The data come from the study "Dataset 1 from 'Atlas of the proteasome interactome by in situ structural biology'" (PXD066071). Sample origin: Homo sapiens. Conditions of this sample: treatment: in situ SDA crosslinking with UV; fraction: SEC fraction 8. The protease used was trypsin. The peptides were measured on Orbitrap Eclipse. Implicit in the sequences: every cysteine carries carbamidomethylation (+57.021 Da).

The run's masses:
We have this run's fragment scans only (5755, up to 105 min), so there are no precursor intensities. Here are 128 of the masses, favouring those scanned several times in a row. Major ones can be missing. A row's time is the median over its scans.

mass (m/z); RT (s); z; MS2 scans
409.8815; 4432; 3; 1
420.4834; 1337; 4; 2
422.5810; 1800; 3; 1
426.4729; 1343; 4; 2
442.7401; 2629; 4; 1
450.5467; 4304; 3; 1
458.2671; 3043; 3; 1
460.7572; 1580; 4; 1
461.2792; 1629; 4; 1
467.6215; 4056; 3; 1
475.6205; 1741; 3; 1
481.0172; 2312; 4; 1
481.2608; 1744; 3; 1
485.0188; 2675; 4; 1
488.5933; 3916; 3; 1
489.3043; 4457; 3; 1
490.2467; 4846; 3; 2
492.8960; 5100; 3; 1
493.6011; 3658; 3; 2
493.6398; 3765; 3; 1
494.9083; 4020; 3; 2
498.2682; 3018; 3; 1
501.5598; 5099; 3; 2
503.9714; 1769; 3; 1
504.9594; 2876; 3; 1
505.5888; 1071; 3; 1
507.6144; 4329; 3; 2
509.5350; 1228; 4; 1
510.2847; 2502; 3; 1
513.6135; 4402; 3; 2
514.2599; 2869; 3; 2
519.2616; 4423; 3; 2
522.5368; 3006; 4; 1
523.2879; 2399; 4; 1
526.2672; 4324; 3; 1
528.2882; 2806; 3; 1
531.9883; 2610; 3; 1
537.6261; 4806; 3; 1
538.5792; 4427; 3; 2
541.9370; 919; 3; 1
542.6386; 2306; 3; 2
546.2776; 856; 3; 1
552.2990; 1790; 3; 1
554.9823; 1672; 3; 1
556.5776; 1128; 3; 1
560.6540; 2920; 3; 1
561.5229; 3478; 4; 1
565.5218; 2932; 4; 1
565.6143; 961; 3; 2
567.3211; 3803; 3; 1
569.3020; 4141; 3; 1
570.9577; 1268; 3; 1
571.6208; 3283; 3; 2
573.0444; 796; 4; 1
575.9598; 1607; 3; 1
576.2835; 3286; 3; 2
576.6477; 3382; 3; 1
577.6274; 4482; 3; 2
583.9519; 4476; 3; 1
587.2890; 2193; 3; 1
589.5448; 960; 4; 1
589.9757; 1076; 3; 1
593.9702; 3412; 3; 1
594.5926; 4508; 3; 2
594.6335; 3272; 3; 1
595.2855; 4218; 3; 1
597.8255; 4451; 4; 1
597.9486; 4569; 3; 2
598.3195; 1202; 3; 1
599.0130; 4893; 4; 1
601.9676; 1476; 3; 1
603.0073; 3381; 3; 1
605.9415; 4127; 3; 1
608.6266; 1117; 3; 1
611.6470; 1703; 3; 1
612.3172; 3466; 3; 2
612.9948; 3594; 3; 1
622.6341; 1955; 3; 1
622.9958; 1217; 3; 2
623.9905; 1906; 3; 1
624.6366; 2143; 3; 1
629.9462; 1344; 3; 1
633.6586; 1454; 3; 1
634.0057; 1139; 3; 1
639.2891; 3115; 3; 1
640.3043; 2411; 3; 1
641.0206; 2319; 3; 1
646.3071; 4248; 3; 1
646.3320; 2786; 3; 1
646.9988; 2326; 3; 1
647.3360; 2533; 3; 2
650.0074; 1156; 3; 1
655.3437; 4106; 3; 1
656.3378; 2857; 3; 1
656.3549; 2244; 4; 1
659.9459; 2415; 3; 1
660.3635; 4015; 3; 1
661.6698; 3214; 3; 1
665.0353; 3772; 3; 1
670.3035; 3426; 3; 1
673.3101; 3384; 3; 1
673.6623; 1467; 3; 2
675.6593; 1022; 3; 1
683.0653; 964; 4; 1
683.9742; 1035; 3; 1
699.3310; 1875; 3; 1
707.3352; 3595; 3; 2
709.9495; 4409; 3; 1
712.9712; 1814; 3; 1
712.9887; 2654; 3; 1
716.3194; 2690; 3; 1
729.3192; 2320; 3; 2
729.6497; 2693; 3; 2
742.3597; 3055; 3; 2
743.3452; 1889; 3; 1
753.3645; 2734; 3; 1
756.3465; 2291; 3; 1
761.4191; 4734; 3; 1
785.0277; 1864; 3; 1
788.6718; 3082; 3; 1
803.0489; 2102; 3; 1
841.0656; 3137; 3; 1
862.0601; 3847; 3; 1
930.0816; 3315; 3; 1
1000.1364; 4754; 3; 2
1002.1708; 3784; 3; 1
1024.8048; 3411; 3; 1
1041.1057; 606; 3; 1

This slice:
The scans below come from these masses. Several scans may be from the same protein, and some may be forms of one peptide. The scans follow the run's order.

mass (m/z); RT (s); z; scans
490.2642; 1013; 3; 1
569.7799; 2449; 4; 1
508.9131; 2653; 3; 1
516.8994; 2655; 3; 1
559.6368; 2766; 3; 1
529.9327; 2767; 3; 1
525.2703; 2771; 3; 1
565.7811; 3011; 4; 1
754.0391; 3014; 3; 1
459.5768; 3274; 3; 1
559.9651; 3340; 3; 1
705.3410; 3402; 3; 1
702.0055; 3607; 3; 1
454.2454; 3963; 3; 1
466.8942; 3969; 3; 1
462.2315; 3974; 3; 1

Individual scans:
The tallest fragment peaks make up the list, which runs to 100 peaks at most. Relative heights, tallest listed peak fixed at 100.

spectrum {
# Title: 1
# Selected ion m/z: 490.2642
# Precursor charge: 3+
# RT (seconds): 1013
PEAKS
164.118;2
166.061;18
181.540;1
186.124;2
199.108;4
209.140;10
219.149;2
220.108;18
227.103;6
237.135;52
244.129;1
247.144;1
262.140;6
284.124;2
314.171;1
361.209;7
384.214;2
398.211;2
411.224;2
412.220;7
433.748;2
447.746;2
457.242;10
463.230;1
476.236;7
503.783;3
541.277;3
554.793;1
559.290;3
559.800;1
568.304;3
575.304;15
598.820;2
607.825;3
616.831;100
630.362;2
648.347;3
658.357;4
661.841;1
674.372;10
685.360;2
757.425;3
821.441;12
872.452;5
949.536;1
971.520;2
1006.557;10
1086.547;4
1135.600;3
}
Peak assignments: 186.124 = int(GK), 199.108 = int(PE-CO), 209.140 = a_2, 219.149 = int(FV-CO), 227.103 = int(PE), 237.135 = b_2, 244.129 = y_2-H2O, 247.144 = int(FV), 262.140 = y_2, 284.124 = int(PEG), 314.171 = int(VVD), 361.209 = y_3, 398.211 = b_7^2+, 411.224 = y_7^2+, 412.220 = int(PEGK), 447.746 = b_8^2+, 457.242 = y_12^3+, 463.230 = b_4, 476.236 = y_4, 503.783 = y_9^2+, 554.793 = b_10^2+, 559.290 = int(PEGKF), 568.304 = y_10^2+, 575.304 = y_5, 607.825 = y_11-H2O^2+, 616.831 = y_11^2+, 648.347 = b_6, 658.357 = int(PEGKFV), 661.841 = b_12^2+, 674.372 = y_6, 685.360 = y_12^2+, 821.441 = y_7, 949.536 = y_8, 1006.557 = y_9, 1135.600 = y_10
Best hit: VHPEGKFVVDVDK
Estimated probability: 99%

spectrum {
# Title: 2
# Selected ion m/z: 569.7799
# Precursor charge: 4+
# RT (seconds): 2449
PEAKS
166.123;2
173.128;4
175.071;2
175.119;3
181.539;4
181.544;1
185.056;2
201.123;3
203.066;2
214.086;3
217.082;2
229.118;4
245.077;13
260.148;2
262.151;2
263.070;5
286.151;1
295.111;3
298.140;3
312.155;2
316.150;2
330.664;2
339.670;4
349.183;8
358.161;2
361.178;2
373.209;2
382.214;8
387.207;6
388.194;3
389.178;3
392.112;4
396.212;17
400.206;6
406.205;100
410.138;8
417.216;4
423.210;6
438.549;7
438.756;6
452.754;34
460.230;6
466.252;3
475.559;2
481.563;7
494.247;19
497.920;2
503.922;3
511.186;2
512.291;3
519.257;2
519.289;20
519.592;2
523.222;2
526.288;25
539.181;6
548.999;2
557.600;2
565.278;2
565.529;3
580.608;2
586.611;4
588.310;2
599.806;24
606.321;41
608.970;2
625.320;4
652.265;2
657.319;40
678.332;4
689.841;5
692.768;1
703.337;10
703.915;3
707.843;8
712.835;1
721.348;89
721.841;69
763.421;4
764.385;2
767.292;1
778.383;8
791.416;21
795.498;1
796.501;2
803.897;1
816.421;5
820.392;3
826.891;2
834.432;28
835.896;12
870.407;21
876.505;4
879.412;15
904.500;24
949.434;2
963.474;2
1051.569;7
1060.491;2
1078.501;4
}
Peak assignments: 173.128 = int(SI-CO), 175.071 = int(SS), 175.119 = y_1, 185.056 = int(DS-H2O), 201.123 = int(SI), 203.066 = int(DS), 217.082 = int(DE-CO), 229.118 = int(ID), 245.077 = int(DE), 260.148 = y_5^2+, 262.151 = y_2, 263.070 = int(M[+15.9949]D), 286.151 = b_2, 295.111 = int(FM[+15.9949]), 298.140 = int(IDS-H2O), 316.150 = int(IDS), 330.664 = b_6-H2O^2+, 339.670 = b_6^2+, 349.183 = y_3, 358.161 = int(DEI), 361.178 = y_7^2+, 387.207 = b_7-H2O^2+, 388.194 = y_4-H2O, 389.178 = y_4-NH3, 392.112 = int(M[+15.9949]DE), 396.212 = b_7^2+, 400.206 = b_10^3+, 406.205 = y_4, 410.138 = int(FM[+15.9949]D), 423.210 = b_3, 438.549 = b_11^3+, 452.754 = b_8^2+, 466.252 = a_4, 481.563 = b_12^3+, 494.247 = b_4, 519.257 = b_13^3+, 519.289 = y_5, 519.592 = b_13^3+ 13C, 523.222 = int(IFM[+15.9949]D), 526.288 = b_9^2+, 539.181 = int(FM[+15.9949]DE), 557.600 = b_14^3+, 565.278 = parent-H2O^4+, 565.529 = parent-NH3^4+, 586.611 = b_15^3+, 588.310 = y_6-H2O, 599.806 = b_10^2+, 606.321 = y_6, 657.319 = b_11^2+, 678.332 = b_6, 703.337 = y_7-H2O, 712.835 = b_12-H2O^2+, 721.348 = y_7, 721.841 = b_12^2+, 763.421 = a_7, 778.383 = b_13^2+, 791.416 = b_7, 816.421 = y_8-H2O, 826.891 = b_14-H2O^2+, 834.432 = y_8, 835.896 = b_14^2+, 870.407 = b_15-H2O^2+, 876.505 = a_8, 879.412 = b_15^2+, 904.500 = b_8, 963.474 = y_9, 1051.569 = b_9, 1078.501 = y_10
Best hit: REHAPSIIFM[+15.9949]DEIDSIGSSR
Estimated probability: 99%

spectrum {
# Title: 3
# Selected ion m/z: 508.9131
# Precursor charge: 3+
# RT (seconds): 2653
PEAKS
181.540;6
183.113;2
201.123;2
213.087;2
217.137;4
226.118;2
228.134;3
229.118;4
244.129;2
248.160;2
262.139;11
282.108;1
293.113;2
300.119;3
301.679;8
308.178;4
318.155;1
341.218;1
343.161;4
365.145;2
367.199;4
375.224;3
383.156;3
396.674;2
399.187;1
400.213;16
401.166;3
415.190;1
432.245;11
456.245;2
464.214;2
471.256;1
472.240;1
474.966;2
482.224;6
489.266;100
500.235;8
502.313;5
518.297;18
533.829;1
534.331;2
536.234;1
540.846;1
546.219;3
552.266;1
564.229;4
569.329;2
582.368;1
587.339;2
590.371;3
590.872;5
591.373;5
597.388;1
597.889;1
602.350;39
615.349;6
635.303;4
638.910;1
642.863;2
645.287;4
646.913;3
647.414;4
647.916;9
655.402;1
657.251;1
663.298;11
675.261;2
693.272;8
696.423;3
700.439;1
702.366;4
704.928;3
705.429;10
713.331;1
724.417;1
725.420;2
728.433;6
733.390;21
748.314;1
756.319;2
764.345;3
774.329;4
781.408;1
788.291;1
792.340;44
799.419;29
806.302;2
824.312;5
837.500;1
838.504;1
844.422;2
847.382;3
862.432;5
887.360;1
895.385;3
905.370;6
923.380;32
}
Peak assignments: 201.123 = int(LD-CO), 213.087 = int(PD), 228.134 = int(IGG), 229.118 = int(LD), 244.129 = y_2-H2O, 262.139 = y_2, 282.108 = int(PDS-H2O), 293.113 = int(YE), 300.119 = int(PDS), 301.679 = y_6^2+, 341.218 = int(IGGL), 343.161 = int(GGLD), 367.199 = y_7^2+, 375.224 = y_3, 399.187 = b_4, 401.166 = int(PDST), 432.245 = y_4, 471.256 = y_5-H2O, 472.240 = y_5-NH3, 482.224 = b_5-H2O, 489.266 = y_5, 500.235 = b_5, 564.229 = int(PDSTY), 602.350 = y_6, 635.303 = a_6, 645.287 = b_6-H2O, 663.298 = b_6, 693.272 = int(PDSTYE), 713.331 = y_13^2+, 733.390 = y_7, 764.345 = a_7, 774.329 = b_7-H2O, 792.340 = b_7, 844.422 = y_8-H2O, 862.432 = y_8, 895.385 = a_8, 905.370 = b_8-H2O, 923.380 = b_8
Best hit: VPDSTYEMIGGLDK
Estimated probability: 99%

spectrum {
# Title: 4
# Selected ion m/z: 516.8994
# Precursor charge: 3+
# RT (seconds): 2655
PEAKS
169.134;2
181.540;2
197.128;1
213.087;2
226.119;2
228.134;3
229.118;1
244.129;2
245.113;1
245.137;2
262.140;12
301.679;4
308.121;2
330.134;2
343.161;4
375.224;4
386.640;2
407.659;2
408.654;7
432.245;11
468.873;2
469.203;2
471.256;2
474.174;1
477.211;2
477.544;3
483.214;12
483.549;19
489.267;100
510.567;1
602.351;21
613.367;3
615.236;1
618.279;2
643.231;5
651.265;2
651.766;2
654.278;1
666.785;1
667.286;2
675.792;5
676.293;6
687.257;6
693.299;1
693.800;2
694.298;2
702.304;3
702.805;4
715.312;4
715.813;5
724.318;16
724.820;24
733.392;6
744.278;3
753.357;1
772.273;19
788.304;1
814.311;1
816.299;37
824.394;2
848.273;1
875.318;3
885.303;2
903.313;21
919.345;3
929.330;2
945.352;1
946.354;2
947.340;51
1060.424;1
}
Relative to scan 3, this peptide measures about 23.96 Da heavier. The peaks in common include that scan's y_2, y_3, y_4, y_5, y_6, y_6^2+ and y_7. Moved by the same mass: scan 3's b_6 to 687.257, b_7 to 816.299, b_8 to 947.340.
Peak assignments: 169.134 = a_2, 197.128 = b_2, 228.134 = int(IGG), 229.118 = int(LD), 244.129 = y_2-H2O, 245.113 = y_2-NH3, 245.137 = y_5^2+, 262.140 = y_2, 301.679 = y_6^2+, 308.121 = a_3, 343.161 = int(GGLD), 375.224 = y_3, 432.245 = y_4, 471.256 = y_5-H2O, 489.267 = y_5, 602.351 = y_6, 687.257 = b_6, 733.392 = y_7, 788.304 = a_7, 816.299 = b_7, 919.345 = a_8, 929.330 = b_8-H2O, 947.340 = b_8, 1060.424 = b_9
Best hit: VPDSTYEMIGGLDK + an aluminium ion in place of three protons (+23.958 Da) (site open)
Estimated probability: 90%

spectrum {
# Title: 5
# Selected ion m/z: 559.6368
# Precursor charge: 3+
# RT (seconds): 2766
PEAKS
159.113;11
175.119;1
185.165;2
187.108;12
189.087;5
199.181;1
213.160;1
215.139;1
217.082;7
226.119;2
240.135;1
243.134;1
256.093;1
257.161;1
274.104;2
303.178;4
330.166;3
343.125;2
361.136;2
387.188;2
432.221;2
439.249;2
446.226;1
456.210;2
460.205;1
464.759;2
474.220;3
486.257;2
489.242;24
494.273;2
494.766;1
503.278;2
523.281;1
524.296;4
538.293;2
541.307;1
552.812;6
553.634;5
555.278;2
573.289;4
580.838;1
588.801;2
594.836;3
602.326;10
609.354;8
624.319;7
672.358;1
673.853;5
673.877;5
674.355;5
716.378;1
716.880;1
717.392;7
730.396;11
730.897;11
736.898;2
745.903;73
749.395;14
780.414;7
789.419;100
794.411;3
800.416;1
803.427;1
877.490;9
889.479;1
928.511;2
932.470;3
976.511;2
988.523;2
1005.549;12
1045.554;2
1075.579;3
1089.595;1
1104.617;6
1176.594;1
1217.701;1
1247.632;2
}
Peak assignments: 159.113 = a_2, 175.119 = y_1, 185.165 = int(LV-CO), 187.108 = b_2, 189.087 = int(SE-CO), 213.160 = int(LV), 215.139 = int(EL-CO), 217.082 = int(SE), 226.119 = b_3-H2O, 243.134 = int(EL), 256.093 = int(GSE-H2O), 257.161 = int(QK), 274.104 = int(GSE), 303.178 = y_3, 330.166 = int(SEL), 361.136 = int(SGSE), 387.188 = int(GSEL), 432.221 = y_4, 439.249 = y_8^2+, 460.205 = b_5, 464.759 = b_9^2+, 489.242 = y_5, 494.273 = y_9-H2O^2+, 494.766 = y_9-NH3^2+, 503.278 = y_9^2+, 538.293 = b_10^2+, 552.812 = y_10^2+, 553.634 = parent-H2O^3+, 555.278 = b_6-H2O, 573.289 = b_6, 594.836 = b_11^2+, 602.326 = y_6, 609.354 = y_11^2+, 672.358 = b_7, 673.877 = y_12^2+, 716.378 = b_14^2+, 716.880 = b_14^2+ 13C, 717.392 = y_13^2+, 736.898 = y_14-H2O^2+, 745.903 = y_14^2+, 749.395 = y_7, 780.414 = y_15-H2O^2+, 789.419 = y_15^2+, 800.416 = b_8, 877.490 = y_8, 928.511 = b_9, 988.523 = y_9-NH3, 1005.549 = y_9, 1075.579 = b_10, 1104.617 = y_10, 1217.701 = y_11
Best hit: VSGSELVQKFIGEGAR
Estimated probability: 99%

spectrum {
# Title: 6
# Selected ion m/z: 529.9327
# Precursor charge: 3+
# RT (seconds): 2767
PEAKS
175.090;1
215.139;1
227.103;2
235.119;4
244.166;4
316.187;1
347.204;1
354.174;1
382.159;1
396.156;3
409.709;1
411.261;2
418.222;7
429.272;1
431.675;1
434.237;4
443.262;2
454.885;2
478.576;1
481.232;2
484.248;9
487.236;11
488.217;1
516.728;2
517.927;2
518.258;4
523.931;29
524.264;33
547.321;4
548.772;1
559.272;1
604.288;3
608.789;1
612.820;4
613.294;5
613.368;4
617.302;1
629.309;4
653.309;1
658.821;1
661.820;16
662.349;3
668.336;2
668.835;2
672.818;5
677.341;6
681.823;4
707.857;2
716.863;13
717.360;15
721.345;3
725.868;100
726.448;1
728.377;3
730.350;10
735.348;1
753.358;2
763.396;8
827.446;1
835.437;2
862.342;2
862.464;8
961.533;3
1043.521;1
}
Peak assignments: no ion series assigned
Best hit: no peptide assigned

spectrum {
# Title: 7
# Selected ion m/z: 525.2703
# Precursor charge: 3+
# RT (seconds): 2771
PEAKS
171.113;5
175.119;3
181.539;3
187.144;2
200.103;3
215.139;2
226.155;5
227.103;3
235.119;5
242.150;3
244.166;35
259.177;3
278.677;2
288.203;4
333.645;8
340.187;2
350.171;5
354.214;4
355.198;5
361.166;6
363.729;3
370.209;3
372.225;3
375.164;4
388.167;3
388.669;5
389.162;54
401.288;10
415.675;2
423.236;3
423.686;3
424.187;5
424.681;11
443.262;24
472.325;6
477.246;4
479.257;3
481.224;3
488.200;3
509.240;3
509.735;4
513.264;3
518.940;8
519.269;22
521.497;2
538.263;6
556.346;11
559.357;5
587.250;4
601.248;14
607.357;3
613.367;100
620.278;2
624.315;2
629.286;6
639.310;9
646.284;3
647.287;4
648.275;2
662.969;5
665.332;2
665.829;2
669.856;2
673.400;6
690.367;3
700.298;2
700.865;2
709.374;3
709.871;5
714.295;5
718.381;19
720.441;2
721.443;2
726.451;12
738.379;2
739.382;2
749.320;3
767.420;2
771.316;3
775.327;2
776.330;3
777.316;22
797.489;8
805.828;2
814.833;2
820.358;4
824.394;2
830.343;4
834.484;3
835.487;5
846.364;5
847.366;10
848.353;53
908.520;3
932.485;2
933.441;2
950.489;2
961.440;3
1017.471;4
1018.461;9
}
Peak assignments: 171.113 = int(LG), 200.103 = int(AQ), 226.155 = y_2-H2O, 227.103 = int(PE), 235.119 = b_2, 242.150 = int(ALG), 244.166 = y_2, 278.677 = y_5^2+, 340.187 = int(PEL), 354.214 = y_3-H2O, 355.198 = y_3-NH3, 363.729 = y_7^2+, 370.209 = int(GIAQ), 372.225 = y_3, 389.162 = b_6^2+, 415.675 = b_7-H2O^2+, 424.681 = b_7^2+, 443.262 = y_4, 477.246 = b_4, 481.224 = b_8^2+, 509.735 = b_9^2+, 519.269 = parent-H2O^3+, 556.346 = y_5, 613.367 = y_6, 624.315 = b_5, 665.829 = b_12^2+, 709.871 = y_13-H2O^2+, 726.451 = y_7, 749.320 = a_6, 777.316 = b_6, 797.489 = y_8, 820.358 = a_7, 830.343 = b_7-H2O, 848.353 = b_7, 932.485 = y_9-H2O, 933.441 = a_8, 950.489 = y_9, 961.440 = b_8, 1018.461 = b_9
Best hit: HPELFEALGIAQPK + an aluminium ion in place of three protons (+23.958 Da) (site open)
Estimated probability: 90%

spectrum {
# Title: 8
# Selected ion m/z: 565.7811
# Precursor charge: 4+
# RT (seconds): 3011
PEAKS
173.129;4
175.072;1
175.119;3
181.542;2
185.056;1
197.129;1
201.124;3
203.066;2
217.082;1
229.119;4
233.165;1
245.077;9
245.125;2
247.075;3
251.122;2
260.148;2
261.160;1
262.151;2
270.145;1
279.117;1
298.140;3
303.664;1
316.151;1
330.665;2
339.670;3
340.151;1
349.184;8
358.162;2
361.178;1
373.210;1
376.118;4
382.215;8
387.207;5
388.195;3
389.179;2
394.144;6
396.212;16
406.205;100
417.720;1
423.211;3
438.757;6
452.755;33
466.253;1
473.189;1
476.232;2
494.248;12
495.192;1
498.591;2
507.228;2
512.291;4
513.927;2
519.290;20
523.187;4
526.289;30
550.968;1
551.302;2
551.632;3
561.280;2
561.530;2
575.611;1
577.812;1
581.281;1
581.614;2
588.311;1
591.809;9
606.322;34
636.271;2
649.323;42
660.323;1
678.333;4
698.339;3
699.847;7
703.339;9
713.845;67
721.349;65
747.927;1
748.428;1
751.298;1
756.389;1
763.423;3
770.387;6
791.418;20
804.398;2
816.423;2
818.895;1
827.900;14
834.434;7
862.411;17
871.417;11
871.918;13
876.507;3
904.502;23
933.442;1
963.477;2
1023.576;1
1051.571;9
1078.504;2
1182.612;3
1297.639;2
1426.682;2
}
Compared with scan 2, this peptide measures about 16.00 Da lighter. Shared peaks include that scan's y_5, y_5^2+, y_6, y_7, y_7^2+, y_8, y_9 and y_10. Moved by the same mass, divided by the ion's charge: that scan's b_10^2+ to 591.809, b_11^2+ to 649.323, b_12^2+ to 713.845, b_12^3+ to 476.232, b_13^2+ to 770.387.
Peak assignments: 173.129 = int(SI-CO), 175.072 = int(SS), 175.119 = y_1, 185.056 = int(DS-H2O), 201.124 = int(SI), 203.066 = int(DS), 217.082 = int(DE-CO), 229.119 = int(ID), 233.165 = int(IF-CO), 245.077 = int(DE), 245.125 = y_2-NH3, 247.075 = int(MD), 251.122 = int(FM-CO), 260.148 = y_5^2+, 261.160 = int(IF), 262.151 = y_2, 279.117 = int(FM), 298.140 = int(IDS-H2O), 303.664 = y_6^2+, 316.151 = int(IDS), 330.665 = b_6-H2O^2+, 339.670 = b_6^2+, 340.151 = int(DEI-H2O), 349.184 = y_3, 358.162 = int(DEI), 361.178 = y_7^2+, 376.118 = int(MDE), 387.207 = b_7-H2O^2+, 388.195 = y_4-H2O, 389.179 = y_4-NH3, 394.144 = int(FMD), 396.212 = b_7^2+, 406.205 = y_4, 417.720 = y_8^2+, 423.211 = b_3, 452.755 = b_8^2+, 466.253 = a_4, 473.189 = int(DEID), 476.232 = b_12^3+, 494.248 = b_4, 507.228 = int(IFMD), 513.927 = b_13^3+, 519.290 = y_5, 523.187 = int(FMDE), 526.289 = b_9^2+, 561.280 = parent-H2O^4+, 561.530 = parent-NH3^4+, 581.281 = b_15^3+, 581.614 = b_15^3+ 13C, 588.311 = y_6-H2O, 591.809 = b_10^2+, 606.322 = y_6, 649.323 = b_11^2+, 660.323 = b_6-H2O, 678.333 = b_6, 703.339 = y_7-H2O, 713.845 = b_12^2+, 721.349 = y_7, 763.423 = a_7, 770.387 = b_13^2+, 791.418 = b_7, 816.423 = y_8-H2O, 818.895 = b_14-H2O^2+, 827.900 = b_14^2+, 834.434 = y_8, 862.411 = b_15-H2O^2+, 871.417 = b_15^2+, 871.918 = b_15^2+ 13C, 876.507 = a_8, 904.502 = b_8, 963.477 = y_9, 1023.576 = a_9, 1051.571 = b_9, 1078.504 = y_10, 1182.612 = b_10, 1297.639 = b_11, 1426.682 = b_12
Best hit: REHAPSIIFMDEIDSIGSSR
Estimated probability: 99%

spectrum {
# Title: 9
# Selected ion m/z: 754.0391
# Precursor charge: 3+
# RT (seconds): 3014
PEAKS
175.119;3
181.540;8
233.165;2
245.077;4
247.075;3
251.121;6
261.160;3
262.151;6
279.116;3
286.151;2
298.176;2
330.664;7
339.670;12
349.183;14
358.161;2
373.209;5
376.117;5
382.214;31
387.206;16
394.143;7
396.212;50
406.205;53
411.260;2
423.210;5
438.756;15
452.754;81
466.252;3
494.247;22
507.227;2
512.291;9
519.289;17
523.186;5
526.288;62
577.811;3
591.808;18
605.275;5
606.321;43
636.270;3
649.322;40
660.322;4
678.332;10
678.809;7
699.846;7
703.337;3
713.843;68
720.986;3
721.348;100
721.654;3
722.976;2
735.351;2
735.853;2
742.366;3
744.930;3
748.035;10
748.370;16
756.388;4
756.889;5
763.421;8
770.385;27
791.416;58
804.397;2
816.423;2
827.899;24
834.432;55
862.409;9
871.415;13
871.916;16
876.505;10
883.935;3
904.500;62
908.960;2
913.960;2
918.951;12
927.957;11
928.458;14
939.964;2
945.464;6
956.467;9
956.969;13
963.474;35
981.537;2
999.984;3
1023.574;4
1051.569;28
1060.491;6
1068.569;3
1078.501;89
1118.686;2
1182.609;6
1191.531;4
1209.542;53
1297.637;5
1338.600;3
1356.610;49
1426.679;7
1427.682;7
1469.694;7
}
The same neutral mass as scan 8, in a different charge state and at about the same time. Shared peaks include scan 8's y_3, y_4, y_5, y_6, y_7, y_8, y_9 and y_10.
Peak assignments: 175.119 = y_1, 233.165 = int(IF-CO), 245.077 = int(DE), 247.075 = int(MD), 251.121 = int(FM-CO), 261.160 = int(IF), 262.151 = y_2, 279.116 = int(FM), 286.151 = b_2, 298.176 = int(PSI), 330.664 = b_6-H2O^2+, 339.670 = b_6^2+, 349.183 = y_3, 358.161 = int(DEI), 376.117 = int(MDE), 387.206 = b_7-H2O^2+, 394.143 = int(FMD), 396.212 = b_7^2+, 406.205 = y_4, 411.260 = int(PSII), 423.210 = b_3, 452.754 = b_8^2+, 466.252 = a_4, 494.247 = b_4, 507.227 = int(IFMD), 519.289 = y_5, 523.186 = int(FMDE), 526.288 = b_9^2+, 591.808 = b_10^2+, 605.275 = y_11^2+, 606.321 = y_6, 649.322 = b_11^2+, 660.322 = b_6-H2O, 678.332 = b_6, 678.809 = y_12^2+, 703.337 = y_7-H2O, 713.843 = b_12^2+, 721.348 = y_7, 735.351 = y_13^2+, 735.853 = y_13^2+ 13C, 748.035 = parent-H2O^3+, 748.370 = parent-NH3^3+, 763.421 = a_7, 770.385 = b_13^2+, 791.416 = b_7, 816.423 = y_8-H2O, 827.899 = b_14^2+, 834.432 = y_8, 862.409 = b_15-H2O^2+, 871.415 = b_15^2+, 871.916 = b_15^2+ 13C, 876.505 = a_8, 883.935 = y_16^2+, 904.500 = b_8, 918.951 = b_16-H2O^2+, 927.957 = b_16^2+, 928.458 = b_16^2+ 13C, 945.464 = y_9-H2O, 956.467 = b_17^2+, 956.969 = b_17^2+ 13C, 963.474 = y_9, 999.984 = b_18^2+, 1023.574 = a_9, 1051.569 = b_9, 1060.491 = y_10-H2O, 1078.501 = y_10, 1182.609 = b_10, 1191.531 = y_11-H2O, 1209.542 = y_11, 1297.637 = b_11, 1338.600 = y_12-H2O, 1356.610 = y_12, 1426.679 = b_12, 1427.682 = b_12 13C, 1469.694 = y_13
Best hit: REHAPSIIFMDEIDSIGSSR
Estimated probability: 99%

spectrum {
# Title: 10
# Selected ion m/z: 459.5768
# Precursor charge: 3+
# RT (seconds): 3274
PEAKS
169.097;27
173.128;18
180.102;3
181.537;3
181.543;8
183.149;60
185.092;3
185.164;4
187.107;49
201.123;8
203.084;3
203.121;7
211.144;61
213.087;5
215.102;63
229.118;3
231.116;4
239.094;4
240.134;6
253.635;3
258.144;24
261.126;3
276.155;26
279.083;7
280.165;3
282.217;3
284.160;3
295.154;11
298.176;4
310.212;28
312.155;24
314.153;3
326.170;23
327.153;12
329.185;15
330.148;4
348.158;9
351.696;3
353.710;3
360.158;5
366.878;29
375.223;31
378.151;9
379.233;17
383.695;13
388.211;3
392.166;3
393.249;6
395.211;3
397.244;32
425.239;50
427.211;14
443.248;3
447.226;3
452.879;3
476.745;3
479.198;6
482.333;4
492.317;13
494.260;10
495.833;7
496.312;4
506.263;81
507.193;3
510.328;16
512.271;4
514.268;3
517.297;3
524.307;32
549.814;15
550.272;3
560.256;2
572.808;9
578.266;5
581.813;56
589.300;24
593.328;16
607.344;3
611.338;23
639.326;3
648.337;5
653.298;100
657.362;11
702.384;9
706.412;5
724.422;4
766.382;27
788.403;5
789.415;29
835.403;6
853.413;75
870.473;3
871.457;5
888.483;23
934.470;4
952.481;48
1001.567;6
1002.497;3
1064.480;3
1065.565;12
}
Peak assignments: 173.128 = int(SL-CO), 183.149 = int(PL-CO), 185.092 = int(DP-CO), 187.107 = a_2, 201.123 = int(SL), 203.121 = int(MV-CO), 211.144 = int(PL), 213.087 = int(DP), 215.102 = b_2, 229.118 = int(VE), 231.116 = int(MV), 253.635 = y_4^2+, 258.144 = y_2-H2O, 261.126 = int(LM[+15.9949]), 276.155 = y_2, 279.083 = int(M[+15.9949]M), 284.160 = a_3, 295.154 = y_5-CH4SO^2+, 310.212 = int(PLV), 312.155 = b_3, 326.170 = int(DPL), 327.153 = y_5^2+, 330.148 = int(SLM[+15.9949]-H2O), 348.158 = int(SLM[+15.9949]), 351.696 = y_6-CH4SO^2+, 360.158 = int(MVE), 375.223 = y_3, 378.151 = int(M[+15.9949]MV), 383.695 = y_6^2+, 388.211 = y_10^3+, 392.166 = int(LM[+15.9949]M), 395.211 = y_7-CH4SO^2+, 397.244 = a_4, 425.239 = b_4, 427.211 = y_7^2+, 447.226 = int(VSLM[+15.9949]), 476.745 = y_8^2+, 479.198 = int(SLM[+15.9949]M), 496.312 = a_5, 506.263 = y_4, 507.193 = int(M[+15.9949]MVE), 510.328 = int(PLVSL), 524.307 = b_5, 549.814 = y_10-CH4SO^2+, 572.808 = y_10-H2O^2+, 581.813 = y_10^2+, 589.300 = y_5-CH4SO, 593.328 = b_6-H2O, 611.338 = b_6, 639.326 = y_11^2+, 653.298 = y_5, 657.362 = int(PLVSLM[+15.9949]), 702.384 = y_6-CH4SO, 706.412 = b_7-H2O, 724.422 = b_7, 766.382 = y_6, 789.415 = y_7-CH4SO, 835.403 = y_7-H2O, 853.413 = y_7, 871.457 = b_8, 888.483 = y_8-CH4SO, 934.470 = y_8-H2O, 952.481 = y_8, 1001.567 = y_9-CH4SO, 1002.497 = b_9, 1065.565 = y_9
Best hit: VDPLVSLM[+15.9949]MVEK
Estimated probability: 99%

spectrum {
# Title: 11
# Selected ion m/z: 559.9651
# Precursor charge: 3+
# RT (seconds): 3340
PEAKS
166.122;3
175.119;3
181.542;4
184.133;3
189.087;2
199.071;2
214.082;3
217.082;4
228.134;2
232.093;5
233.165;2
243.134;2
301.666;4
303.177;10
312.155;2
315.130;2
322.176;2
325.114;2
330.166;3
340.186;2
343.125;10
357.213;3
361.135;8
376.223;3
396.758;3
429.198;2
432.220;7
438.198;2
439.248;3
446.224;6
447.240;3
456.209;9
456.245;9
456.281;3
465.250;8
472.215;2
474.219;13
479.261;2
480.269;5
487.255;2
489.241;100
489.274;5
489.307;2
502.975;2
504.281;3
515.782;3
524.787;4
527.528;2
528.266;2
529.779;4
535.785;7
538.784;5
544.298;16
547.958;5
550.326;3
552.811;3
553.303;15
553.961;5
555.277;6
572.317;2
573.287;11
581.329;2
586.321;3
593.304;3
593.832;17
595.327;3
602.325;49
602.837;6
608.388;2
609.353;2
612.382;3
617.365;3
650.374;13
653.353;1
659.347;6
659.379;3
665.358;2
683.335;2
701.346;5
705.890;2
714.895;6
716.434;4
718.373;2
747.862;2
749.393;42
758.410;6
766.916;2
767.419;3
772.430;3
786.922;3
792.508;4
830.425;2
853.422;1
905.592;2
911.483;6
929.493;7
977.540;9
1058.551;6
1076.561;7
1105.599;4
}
Relative to scan 5, the neutral mass is about 0.98 Da heavier. Recurring here: that scan's b_6, y_1, y_3, y_4, y_5, y_6, y_7 and y_8^2+. Moved by the same mass, divided by the ion's charge: scan 5's b_9 to 929.493, b_9^2+ to 465.250, b_10 to 1076.561, b_10^2+ to 538.784, b_11^2+ to 595.327.
Peak assignments: 175.119 = y_1, 189.087 = int(SE-CO), 199.071 = int(SE-H2O), 214.082 = int(SGS-H2O), 217.082 = int(SE), 232.093 = int(SGS), 243.134 = int(EL), 301.666 = y_6^2+, 303.177 = y_3, 312.155 = int(SEL-H2O), 315.130 = int(GEGA), 330.166 = int(SEL), 357.213 = int(VQ[+0.9840]K), 361.135 = int(SGSE), 432.220 = y_4, 439.248 = y_8^2+, 456.245 = b_9-H2O^2+, 465.250 = b_9^2+, 472.215 = y_5-NH3, 489.241 = y_5, 504.281 = int(VQ[+0.9840]KF), 529.779 = b_10-H2O^2+, 538.784 = b_10^2+, 544.298 = y_10-H2O^2+, 553.303 = y_10^2+, 553.961 = parent-H2O^3+, 555.277 = b_6-H2O, 573.287 = b_6, 586.321 = b_11-H2O^2+, 595.327 = b_11^2+, 602.325 = y_6, 665.358 = y_12-H2O^2+, 749.393 = y_7, 911.483 = b_9-H2O, 929.493 = b_9, 1058.551 = b_10-H2O, 1076.561 = b_10, 1105.599 = y_10
Best hit: VSGSELVQ[+0.9840]KFIGEGAR
Estimated probability: 95%

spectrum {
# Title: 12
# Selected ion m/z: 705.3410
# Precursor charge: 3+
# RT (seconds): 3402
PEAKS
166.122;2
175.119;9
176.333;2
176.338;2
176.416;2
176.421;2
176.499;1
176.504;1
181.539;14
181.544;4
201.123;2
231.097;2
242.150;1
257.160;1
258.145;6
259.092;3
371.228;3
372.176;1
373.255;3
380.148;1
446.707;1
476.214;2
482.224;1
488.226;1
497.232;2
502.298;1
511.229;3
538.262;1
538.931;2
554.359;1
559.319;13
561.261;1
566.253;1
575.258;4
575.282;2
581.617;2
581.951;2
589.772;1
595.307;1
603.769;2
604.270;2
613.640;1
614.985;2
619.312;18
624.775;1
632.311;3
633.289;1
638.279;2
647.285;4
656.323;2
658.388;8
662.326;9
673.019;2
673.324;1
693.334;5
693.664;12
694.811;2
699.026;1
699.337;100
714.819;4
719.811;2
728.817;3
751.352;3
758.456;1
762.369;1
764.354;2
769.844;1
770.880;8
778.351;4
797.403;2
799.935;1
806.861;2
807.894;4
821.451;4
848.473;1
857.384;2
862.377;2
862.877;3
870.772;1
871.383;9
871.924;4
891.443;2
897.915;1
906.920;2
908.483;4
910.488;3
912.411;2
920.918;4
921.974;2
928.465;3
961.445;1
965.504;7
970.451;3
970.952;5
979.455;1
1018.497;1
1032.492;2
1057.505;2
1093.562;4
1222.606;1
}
Peak assignments: 175.119 = y_1, 231.097 = a_2, 242.150 = int(LQ), 257.160 = y_2-NH3, 259.092 = b_2, 372.176 = b_3, 373.255 = y_3, 482.224 = b_4-H2O, 502.298 = y_4, 559.319 = y_5, 581.617 = y_15^3+, 581.951 = y_15^3+ 13C, 595.307 = b_5-H2O, 619.312 = y_16^3+, 658.388 = y_6, 662.326 = y_17^3+, 694.811 = y_12^2+, 699.337 = parent-H2O^3+, 751.352 = y_13^2+, 807.894 = y_14^2+, 821.451 = y_7, 871.924 = y_15^2+, 908.483 = y_8, 928.465 = y_16^2+, 965.504 = y_9, 1057.505 = parent^2+, 1093.562 = y_10
Best hit: EELQLLQEQGSYVGEVVR, carrying a calcium ion in place of two protons (+37.947 Da) at an undetermined site
Estimated probability: 90%

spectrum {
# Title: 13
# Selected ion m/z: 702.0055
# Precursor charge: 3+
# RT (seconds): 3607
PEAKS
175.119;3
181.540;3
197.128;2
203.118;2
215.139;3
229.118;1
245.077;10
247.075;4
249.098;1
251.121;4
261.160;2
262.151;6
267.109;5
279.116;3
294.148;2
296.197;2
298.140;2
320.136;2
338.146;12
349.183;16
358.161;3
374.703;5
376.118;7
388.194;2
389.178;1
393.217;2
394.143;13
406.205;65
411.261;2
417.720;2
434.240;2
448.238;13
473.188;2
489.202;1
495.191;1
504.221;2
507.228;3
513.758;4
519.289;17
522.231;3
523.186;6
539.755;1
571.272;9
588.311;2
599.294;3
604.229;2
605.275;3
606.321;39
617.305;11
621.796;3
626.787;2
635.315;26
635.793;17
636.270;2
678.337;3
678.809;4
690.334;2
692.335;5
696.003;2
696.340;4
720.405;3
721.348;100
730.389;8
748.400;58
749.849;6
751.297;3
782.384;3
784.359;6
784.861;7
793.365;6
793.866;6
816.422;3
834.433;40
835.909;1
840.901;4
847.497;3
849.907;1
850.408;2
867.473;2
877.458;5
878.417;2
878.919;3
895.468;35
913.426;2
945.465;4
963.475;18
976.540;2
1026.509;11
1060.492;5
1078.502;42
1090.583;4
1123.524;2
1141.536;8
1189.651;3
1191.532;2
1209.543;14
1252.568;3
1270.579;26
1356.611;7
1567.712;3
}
Against scan 8, the neutral mass is about 156.10 Da lighter. Recurring here: that scan's y_4, y_5, y_6, y_7, y_8, y_8^2+, y_9 and y_10. Shifted by that mass: scan 8's b_3 to 267.109 (b_2 here), b_4 to 338.146 (b_3 here), b_6 to 522.231 (b_5 here), b_7 to 635.315 (b_6 here), b_8 to 748.400 (b_7 here).
Peak assignments: 175.119 = y_1, 229.118 = int(ID), 245.077 = int(DE), 247.075 = int(MD), 249.098 = b_2-H2O, 251.121 = int(FM-CO), 261.160 = int(IF), 262.151 = y_2, 267.109 = b_2, 279.116 = int(FM), 320.136 = b_3-H2O, 338.146 = b_3, 349.183 = y_3, 358.161 = int(DEI), 374.703 = b_7^2+, 376.118 = int(MDE), 388.194 = y_4-H2O, 389.178 = y_4-NH3, 394.143 = int(FMD), 406.205 = y_4, 411.261 = int(PSII), 417.720 = y_8^2+, 448.238 = b_8^2+, 473.188 = int(DEID), 489.202 = int(MDEI), 504.221 = b_5-H2O, 507.228 = int(IFMD), 513.758 = b_9^2+, 519.289 = y_5, 522.231 = b_5, 523.186 = int(FMDE), 539.755 = y_10^2+, 571.272 = b_10^2+, 588.311 = y_6-H2O, 605.275 = y_11^2+, 606.321 = y_6, 617.305 = b_6-H2O, 626.787 = b_11-H2O^2+, 635.315 = b_6, 635.793 = b_11^2+, 678.809 = y_12^2+, 692.335 = b_12^2+, 696.003 = parent-H2O^3+, 696.340 = parent-H2O^3+ 13C, 720.405 = a_7, 721.348 = y_7, 730.389 = b_7-H2O, 748.400 = b_7, 749.849 = b_13^2+, 784.359 = b_14-H2O^2+, 784.861 = b_14-H2O^2+ 13C, 793.365 = b_14^2+, 793.866 = b_14^2+ 13C, 816.422 = y_8-H2O, 834.433 = y_8, 840.901 = b_15-H2O^2+, 849.907 = b_15^2+, 850.408 = b_15^2+ 13C, 867.473 = a_8, 877.458 = b_8-H2O, 878.417 = b_16^2+, 878.919 = b_16^2+ 13C, 895.468 = b_8, 945.465 = y_9-H2O, 963.475 = y_9, 1026.509 = b_9, 1060.492 = y_10-H2O, 1078.502 = y_10, 1123.524 = b_10-H2O, 1141.536 = b_10, 1191.532 = y_11-H2O, 1209.543 = y_11, 1252.568 = b_11-H2O, 1270.579 = b_11, 1356.611 = y_12, 1567.712 = b_14-H2O
Best hit: EHAPSIIFMDEIDSIGSSR
Estimated probability: 98%

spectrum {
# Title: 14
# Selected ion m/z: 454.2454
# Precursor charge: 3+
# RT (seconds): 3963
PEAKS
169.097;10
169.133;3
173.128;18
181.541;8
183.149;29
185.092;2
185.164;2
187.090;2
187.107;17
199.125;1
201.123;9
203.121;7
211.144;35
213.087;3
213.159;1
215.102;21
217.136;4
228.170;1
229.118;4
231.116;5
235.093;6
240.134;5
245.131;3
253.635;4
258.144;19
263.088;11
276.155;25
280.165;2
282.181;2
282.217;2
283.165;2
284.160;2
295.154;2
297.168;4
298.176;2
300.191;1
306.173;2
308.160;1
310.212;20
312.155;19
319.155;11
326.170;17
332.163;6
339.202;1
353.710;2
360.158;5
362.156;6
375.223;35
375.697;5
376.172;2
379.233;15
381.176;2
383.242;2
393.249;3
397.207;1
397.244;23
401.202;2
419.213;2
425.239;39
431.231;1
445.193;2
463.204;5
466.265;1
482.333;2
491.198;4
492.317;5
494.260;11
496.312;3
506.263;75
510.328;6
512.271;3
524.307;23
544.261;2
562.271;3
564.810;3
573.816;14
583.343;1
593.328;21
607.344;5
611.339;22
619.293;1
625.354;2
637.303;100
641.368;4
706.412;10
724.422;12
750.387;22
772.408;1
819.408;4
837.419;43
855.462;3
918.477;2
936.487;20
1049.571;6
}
Against scan 10, this peptide measures about 15.99 Da lighter. Shared peaks include that scan's b_4, b_5, b_6, b_7, y_2, y_3, y_4 and y_4^2+. Shifted by that mass, divided by the ion's charge: scan 10's b_8 to 855.462, y_5 to 637.303, y_5^2+ to 319.155, y_6 to 750.387, y_6^2+ to 375.697.
Peak assignments: 173.128 = int(SL-CO), 183.149 = int(PL-CO), 185.092 = int(DP-CO), 185.164 = int(LV-CO), 187.107 = a_2, 201.123 = int(SL), 203.121 = int(MV-CO), 211.144 = int(PL), 213.087 = int(DP), 213.159 = int(LV), 215.102 = b_2, 217.136 = int(LM-CO), 229.118 = int(VE), 231.116 = int(MV), 235.093 = int(MM-CO), 245.131 = int(LM), 253.635 = y_4^2+, 258.144 = y_2-H2O, 263.088 = int(MM), 276.155 = y_2, 282.181 = int(LVS-H2O), 284.160 = a_3, 300.191 = int(LVS), 310.212 = int(PLV), 312.155 = b_3, 319.155 = y_5^2+, 326.170 = int(DPL), 332.163 = int(SLM), 360.158 = int(MVE), 362.156 = int(MMV), 375.223 = y_3, 375.697 = y_6^2+, 376.172 = int(LMM), 397.244 = a_4, 419.213 = y_7^2+, 425.239 = b_4, 431.231 = int(VSLM), 463.204 = int(SLMM), 491.198 = int(MMVE), 496.312 = a_5, 506.263 = y_4, 510.328 = int(PLVSL), 524.307 = b_5, 564.810 = y_10-H2O^2+, 573.816 = y_10^2+, 583.343 = a_6, 593.328 = b_6-H2O, 611.339 = b_6, 619.293 = y_5-H2O, 637.303 = y_5, 641.368 = int(PLVSLM), 706.412 = b_7-H2O, 724.422 = b_7, 750.387 = y_6, 819.408 = y_7-H2O, 837.419 = y_7, 855.462 = b_8, 918.477 = y_8-H2O, 936.487 = y_8, 1049.571 = y_9
Best hit: VDPLVSLMMVEK
Estimated probability: 99%

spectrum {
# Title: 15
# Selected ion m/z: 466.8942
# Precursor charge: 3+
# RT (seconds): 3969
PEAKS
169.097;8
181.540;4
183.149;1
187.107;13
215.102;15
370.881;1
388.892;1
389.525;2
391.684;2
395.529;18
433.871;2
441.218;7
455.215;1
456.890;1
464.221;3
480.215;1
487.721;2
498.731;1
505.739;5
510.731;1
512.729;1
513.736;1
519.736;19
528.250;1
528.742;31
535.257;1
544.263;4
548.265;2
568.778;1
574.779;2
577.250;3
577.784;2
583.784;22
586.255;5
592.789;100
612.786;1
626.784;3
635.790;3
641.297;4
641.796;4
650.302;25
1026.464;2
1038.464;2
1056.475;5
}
Peak assignments: 187.107 = a_2, 215.102 = b_2, 395.529 = y_10^3+, 433.871 = y_11^3+, 487.721 = y_8^2+, 535.257 = y_9-H2O^2+, 544.263 = y_9^2+, 583.784 = y_10-H2O^2+, 592.789 = y_10^2+, 641.297 = y_11-H2O^2+, 641.796 = y_11-H2O^2+ 13C, 650.302 = y_11^2+
Best hit: VDPLVSLMMVEK with a calcium ion in place of two protons (+37.947 Da) (unlocalised)
Estimated probability: 30%

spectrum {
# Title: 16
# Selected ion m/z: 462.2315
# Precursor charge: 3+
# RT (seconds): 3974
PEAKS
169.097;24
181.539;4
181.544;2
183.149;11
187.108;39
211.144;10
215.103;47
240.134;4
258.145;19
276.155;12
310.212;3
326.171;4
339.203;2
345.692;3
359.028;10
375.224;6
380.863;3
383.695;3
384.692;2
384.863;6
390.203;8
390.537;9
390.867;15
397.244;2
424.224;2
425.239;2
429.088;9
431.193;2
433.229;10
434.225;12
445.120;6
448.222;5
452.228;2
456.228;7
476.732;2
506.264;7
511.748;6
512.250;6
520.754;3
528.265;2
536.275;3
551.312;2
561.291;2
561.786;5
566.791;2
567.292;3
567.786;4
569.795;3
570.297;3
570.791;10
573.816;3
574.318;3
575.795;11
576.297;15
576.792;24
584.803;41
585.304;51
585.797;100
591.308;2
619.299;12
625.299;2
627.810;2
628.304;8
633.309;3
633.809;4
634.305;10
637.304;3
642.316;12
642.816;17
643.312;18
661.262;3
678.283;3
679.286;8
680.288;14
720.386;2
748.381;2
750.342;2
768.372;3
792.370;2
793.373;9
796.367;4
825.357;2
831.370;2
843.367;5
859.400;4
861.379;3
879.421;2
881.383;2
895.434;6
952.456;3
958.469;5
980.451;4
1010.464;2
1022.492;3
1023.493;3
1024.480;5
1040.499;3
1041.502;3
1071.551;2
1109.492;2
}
Peak assignments: no ion series assigned
Best hit: none found

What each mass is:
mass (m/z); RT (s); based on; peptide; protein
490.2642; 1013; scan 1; VHPEGKFVVDVDK; PSMC5
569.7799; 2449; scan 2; REHAPSIIFM[+15.9949]DEIDSIGSSR; PSMC5
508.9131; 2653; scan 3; VPDSTYEMIGGLDK; PSMC5
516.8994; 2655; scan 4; VPDSTYEMIGGLDK + an aluminium ion in place of three protons (+23.958 Da) (site open); PSMC5
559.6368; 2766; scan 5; VSGSELVQKFIGEGAR; PSMC5
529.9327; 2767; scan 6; no label; -
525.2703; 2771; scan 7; HPELFEALGIAQPK, carrying an aluminium ion in place of three protons (+23.958 Da) at an undetermined site; PSMC5
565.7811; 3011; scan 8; REHAPSIIFMDEIDSIGSSR; PSMC5
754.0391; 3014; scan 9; REHAPSIIFMDEIDSIGSSR; PSMC5
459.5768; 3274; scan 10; VDPLVSLM[+15.9949]MVEK; PSMC5
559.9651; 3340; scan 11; VSGSELVQ[+0.9840]KFIGEGAR; PSMC5
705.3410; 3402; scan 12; EELQLLQEQGSYVGEVVR + a calcium ion in place of two protons (+37.947 Da) (site open); PSMC5
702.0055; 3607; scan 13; EHAPSIIFMDEIDSIGSSR; PSMC5
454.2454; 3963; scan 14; VDPLVSLMMVEK; PSMC5
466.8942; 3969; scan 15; VDPLVSLMMVEK plus a calcium ion in place of two protons (+37.947 Da), site not determined (only a guess); PSMC5, if the peptide is right
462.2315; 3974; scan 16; no label; -

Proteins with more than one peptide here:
- Scans 1, 2, 3, 4, 5, 7, 8, 9, 10, 11, 12, 13 and 14: 8 peptides of 26S proteasome regulatory subunit 8 (PSMC5, P62195). These scans cover residues 61-78, 89-101, 131-156, 171-184, 214-229 and 239-258 of its 406 residues. Scan 15 may belong here too.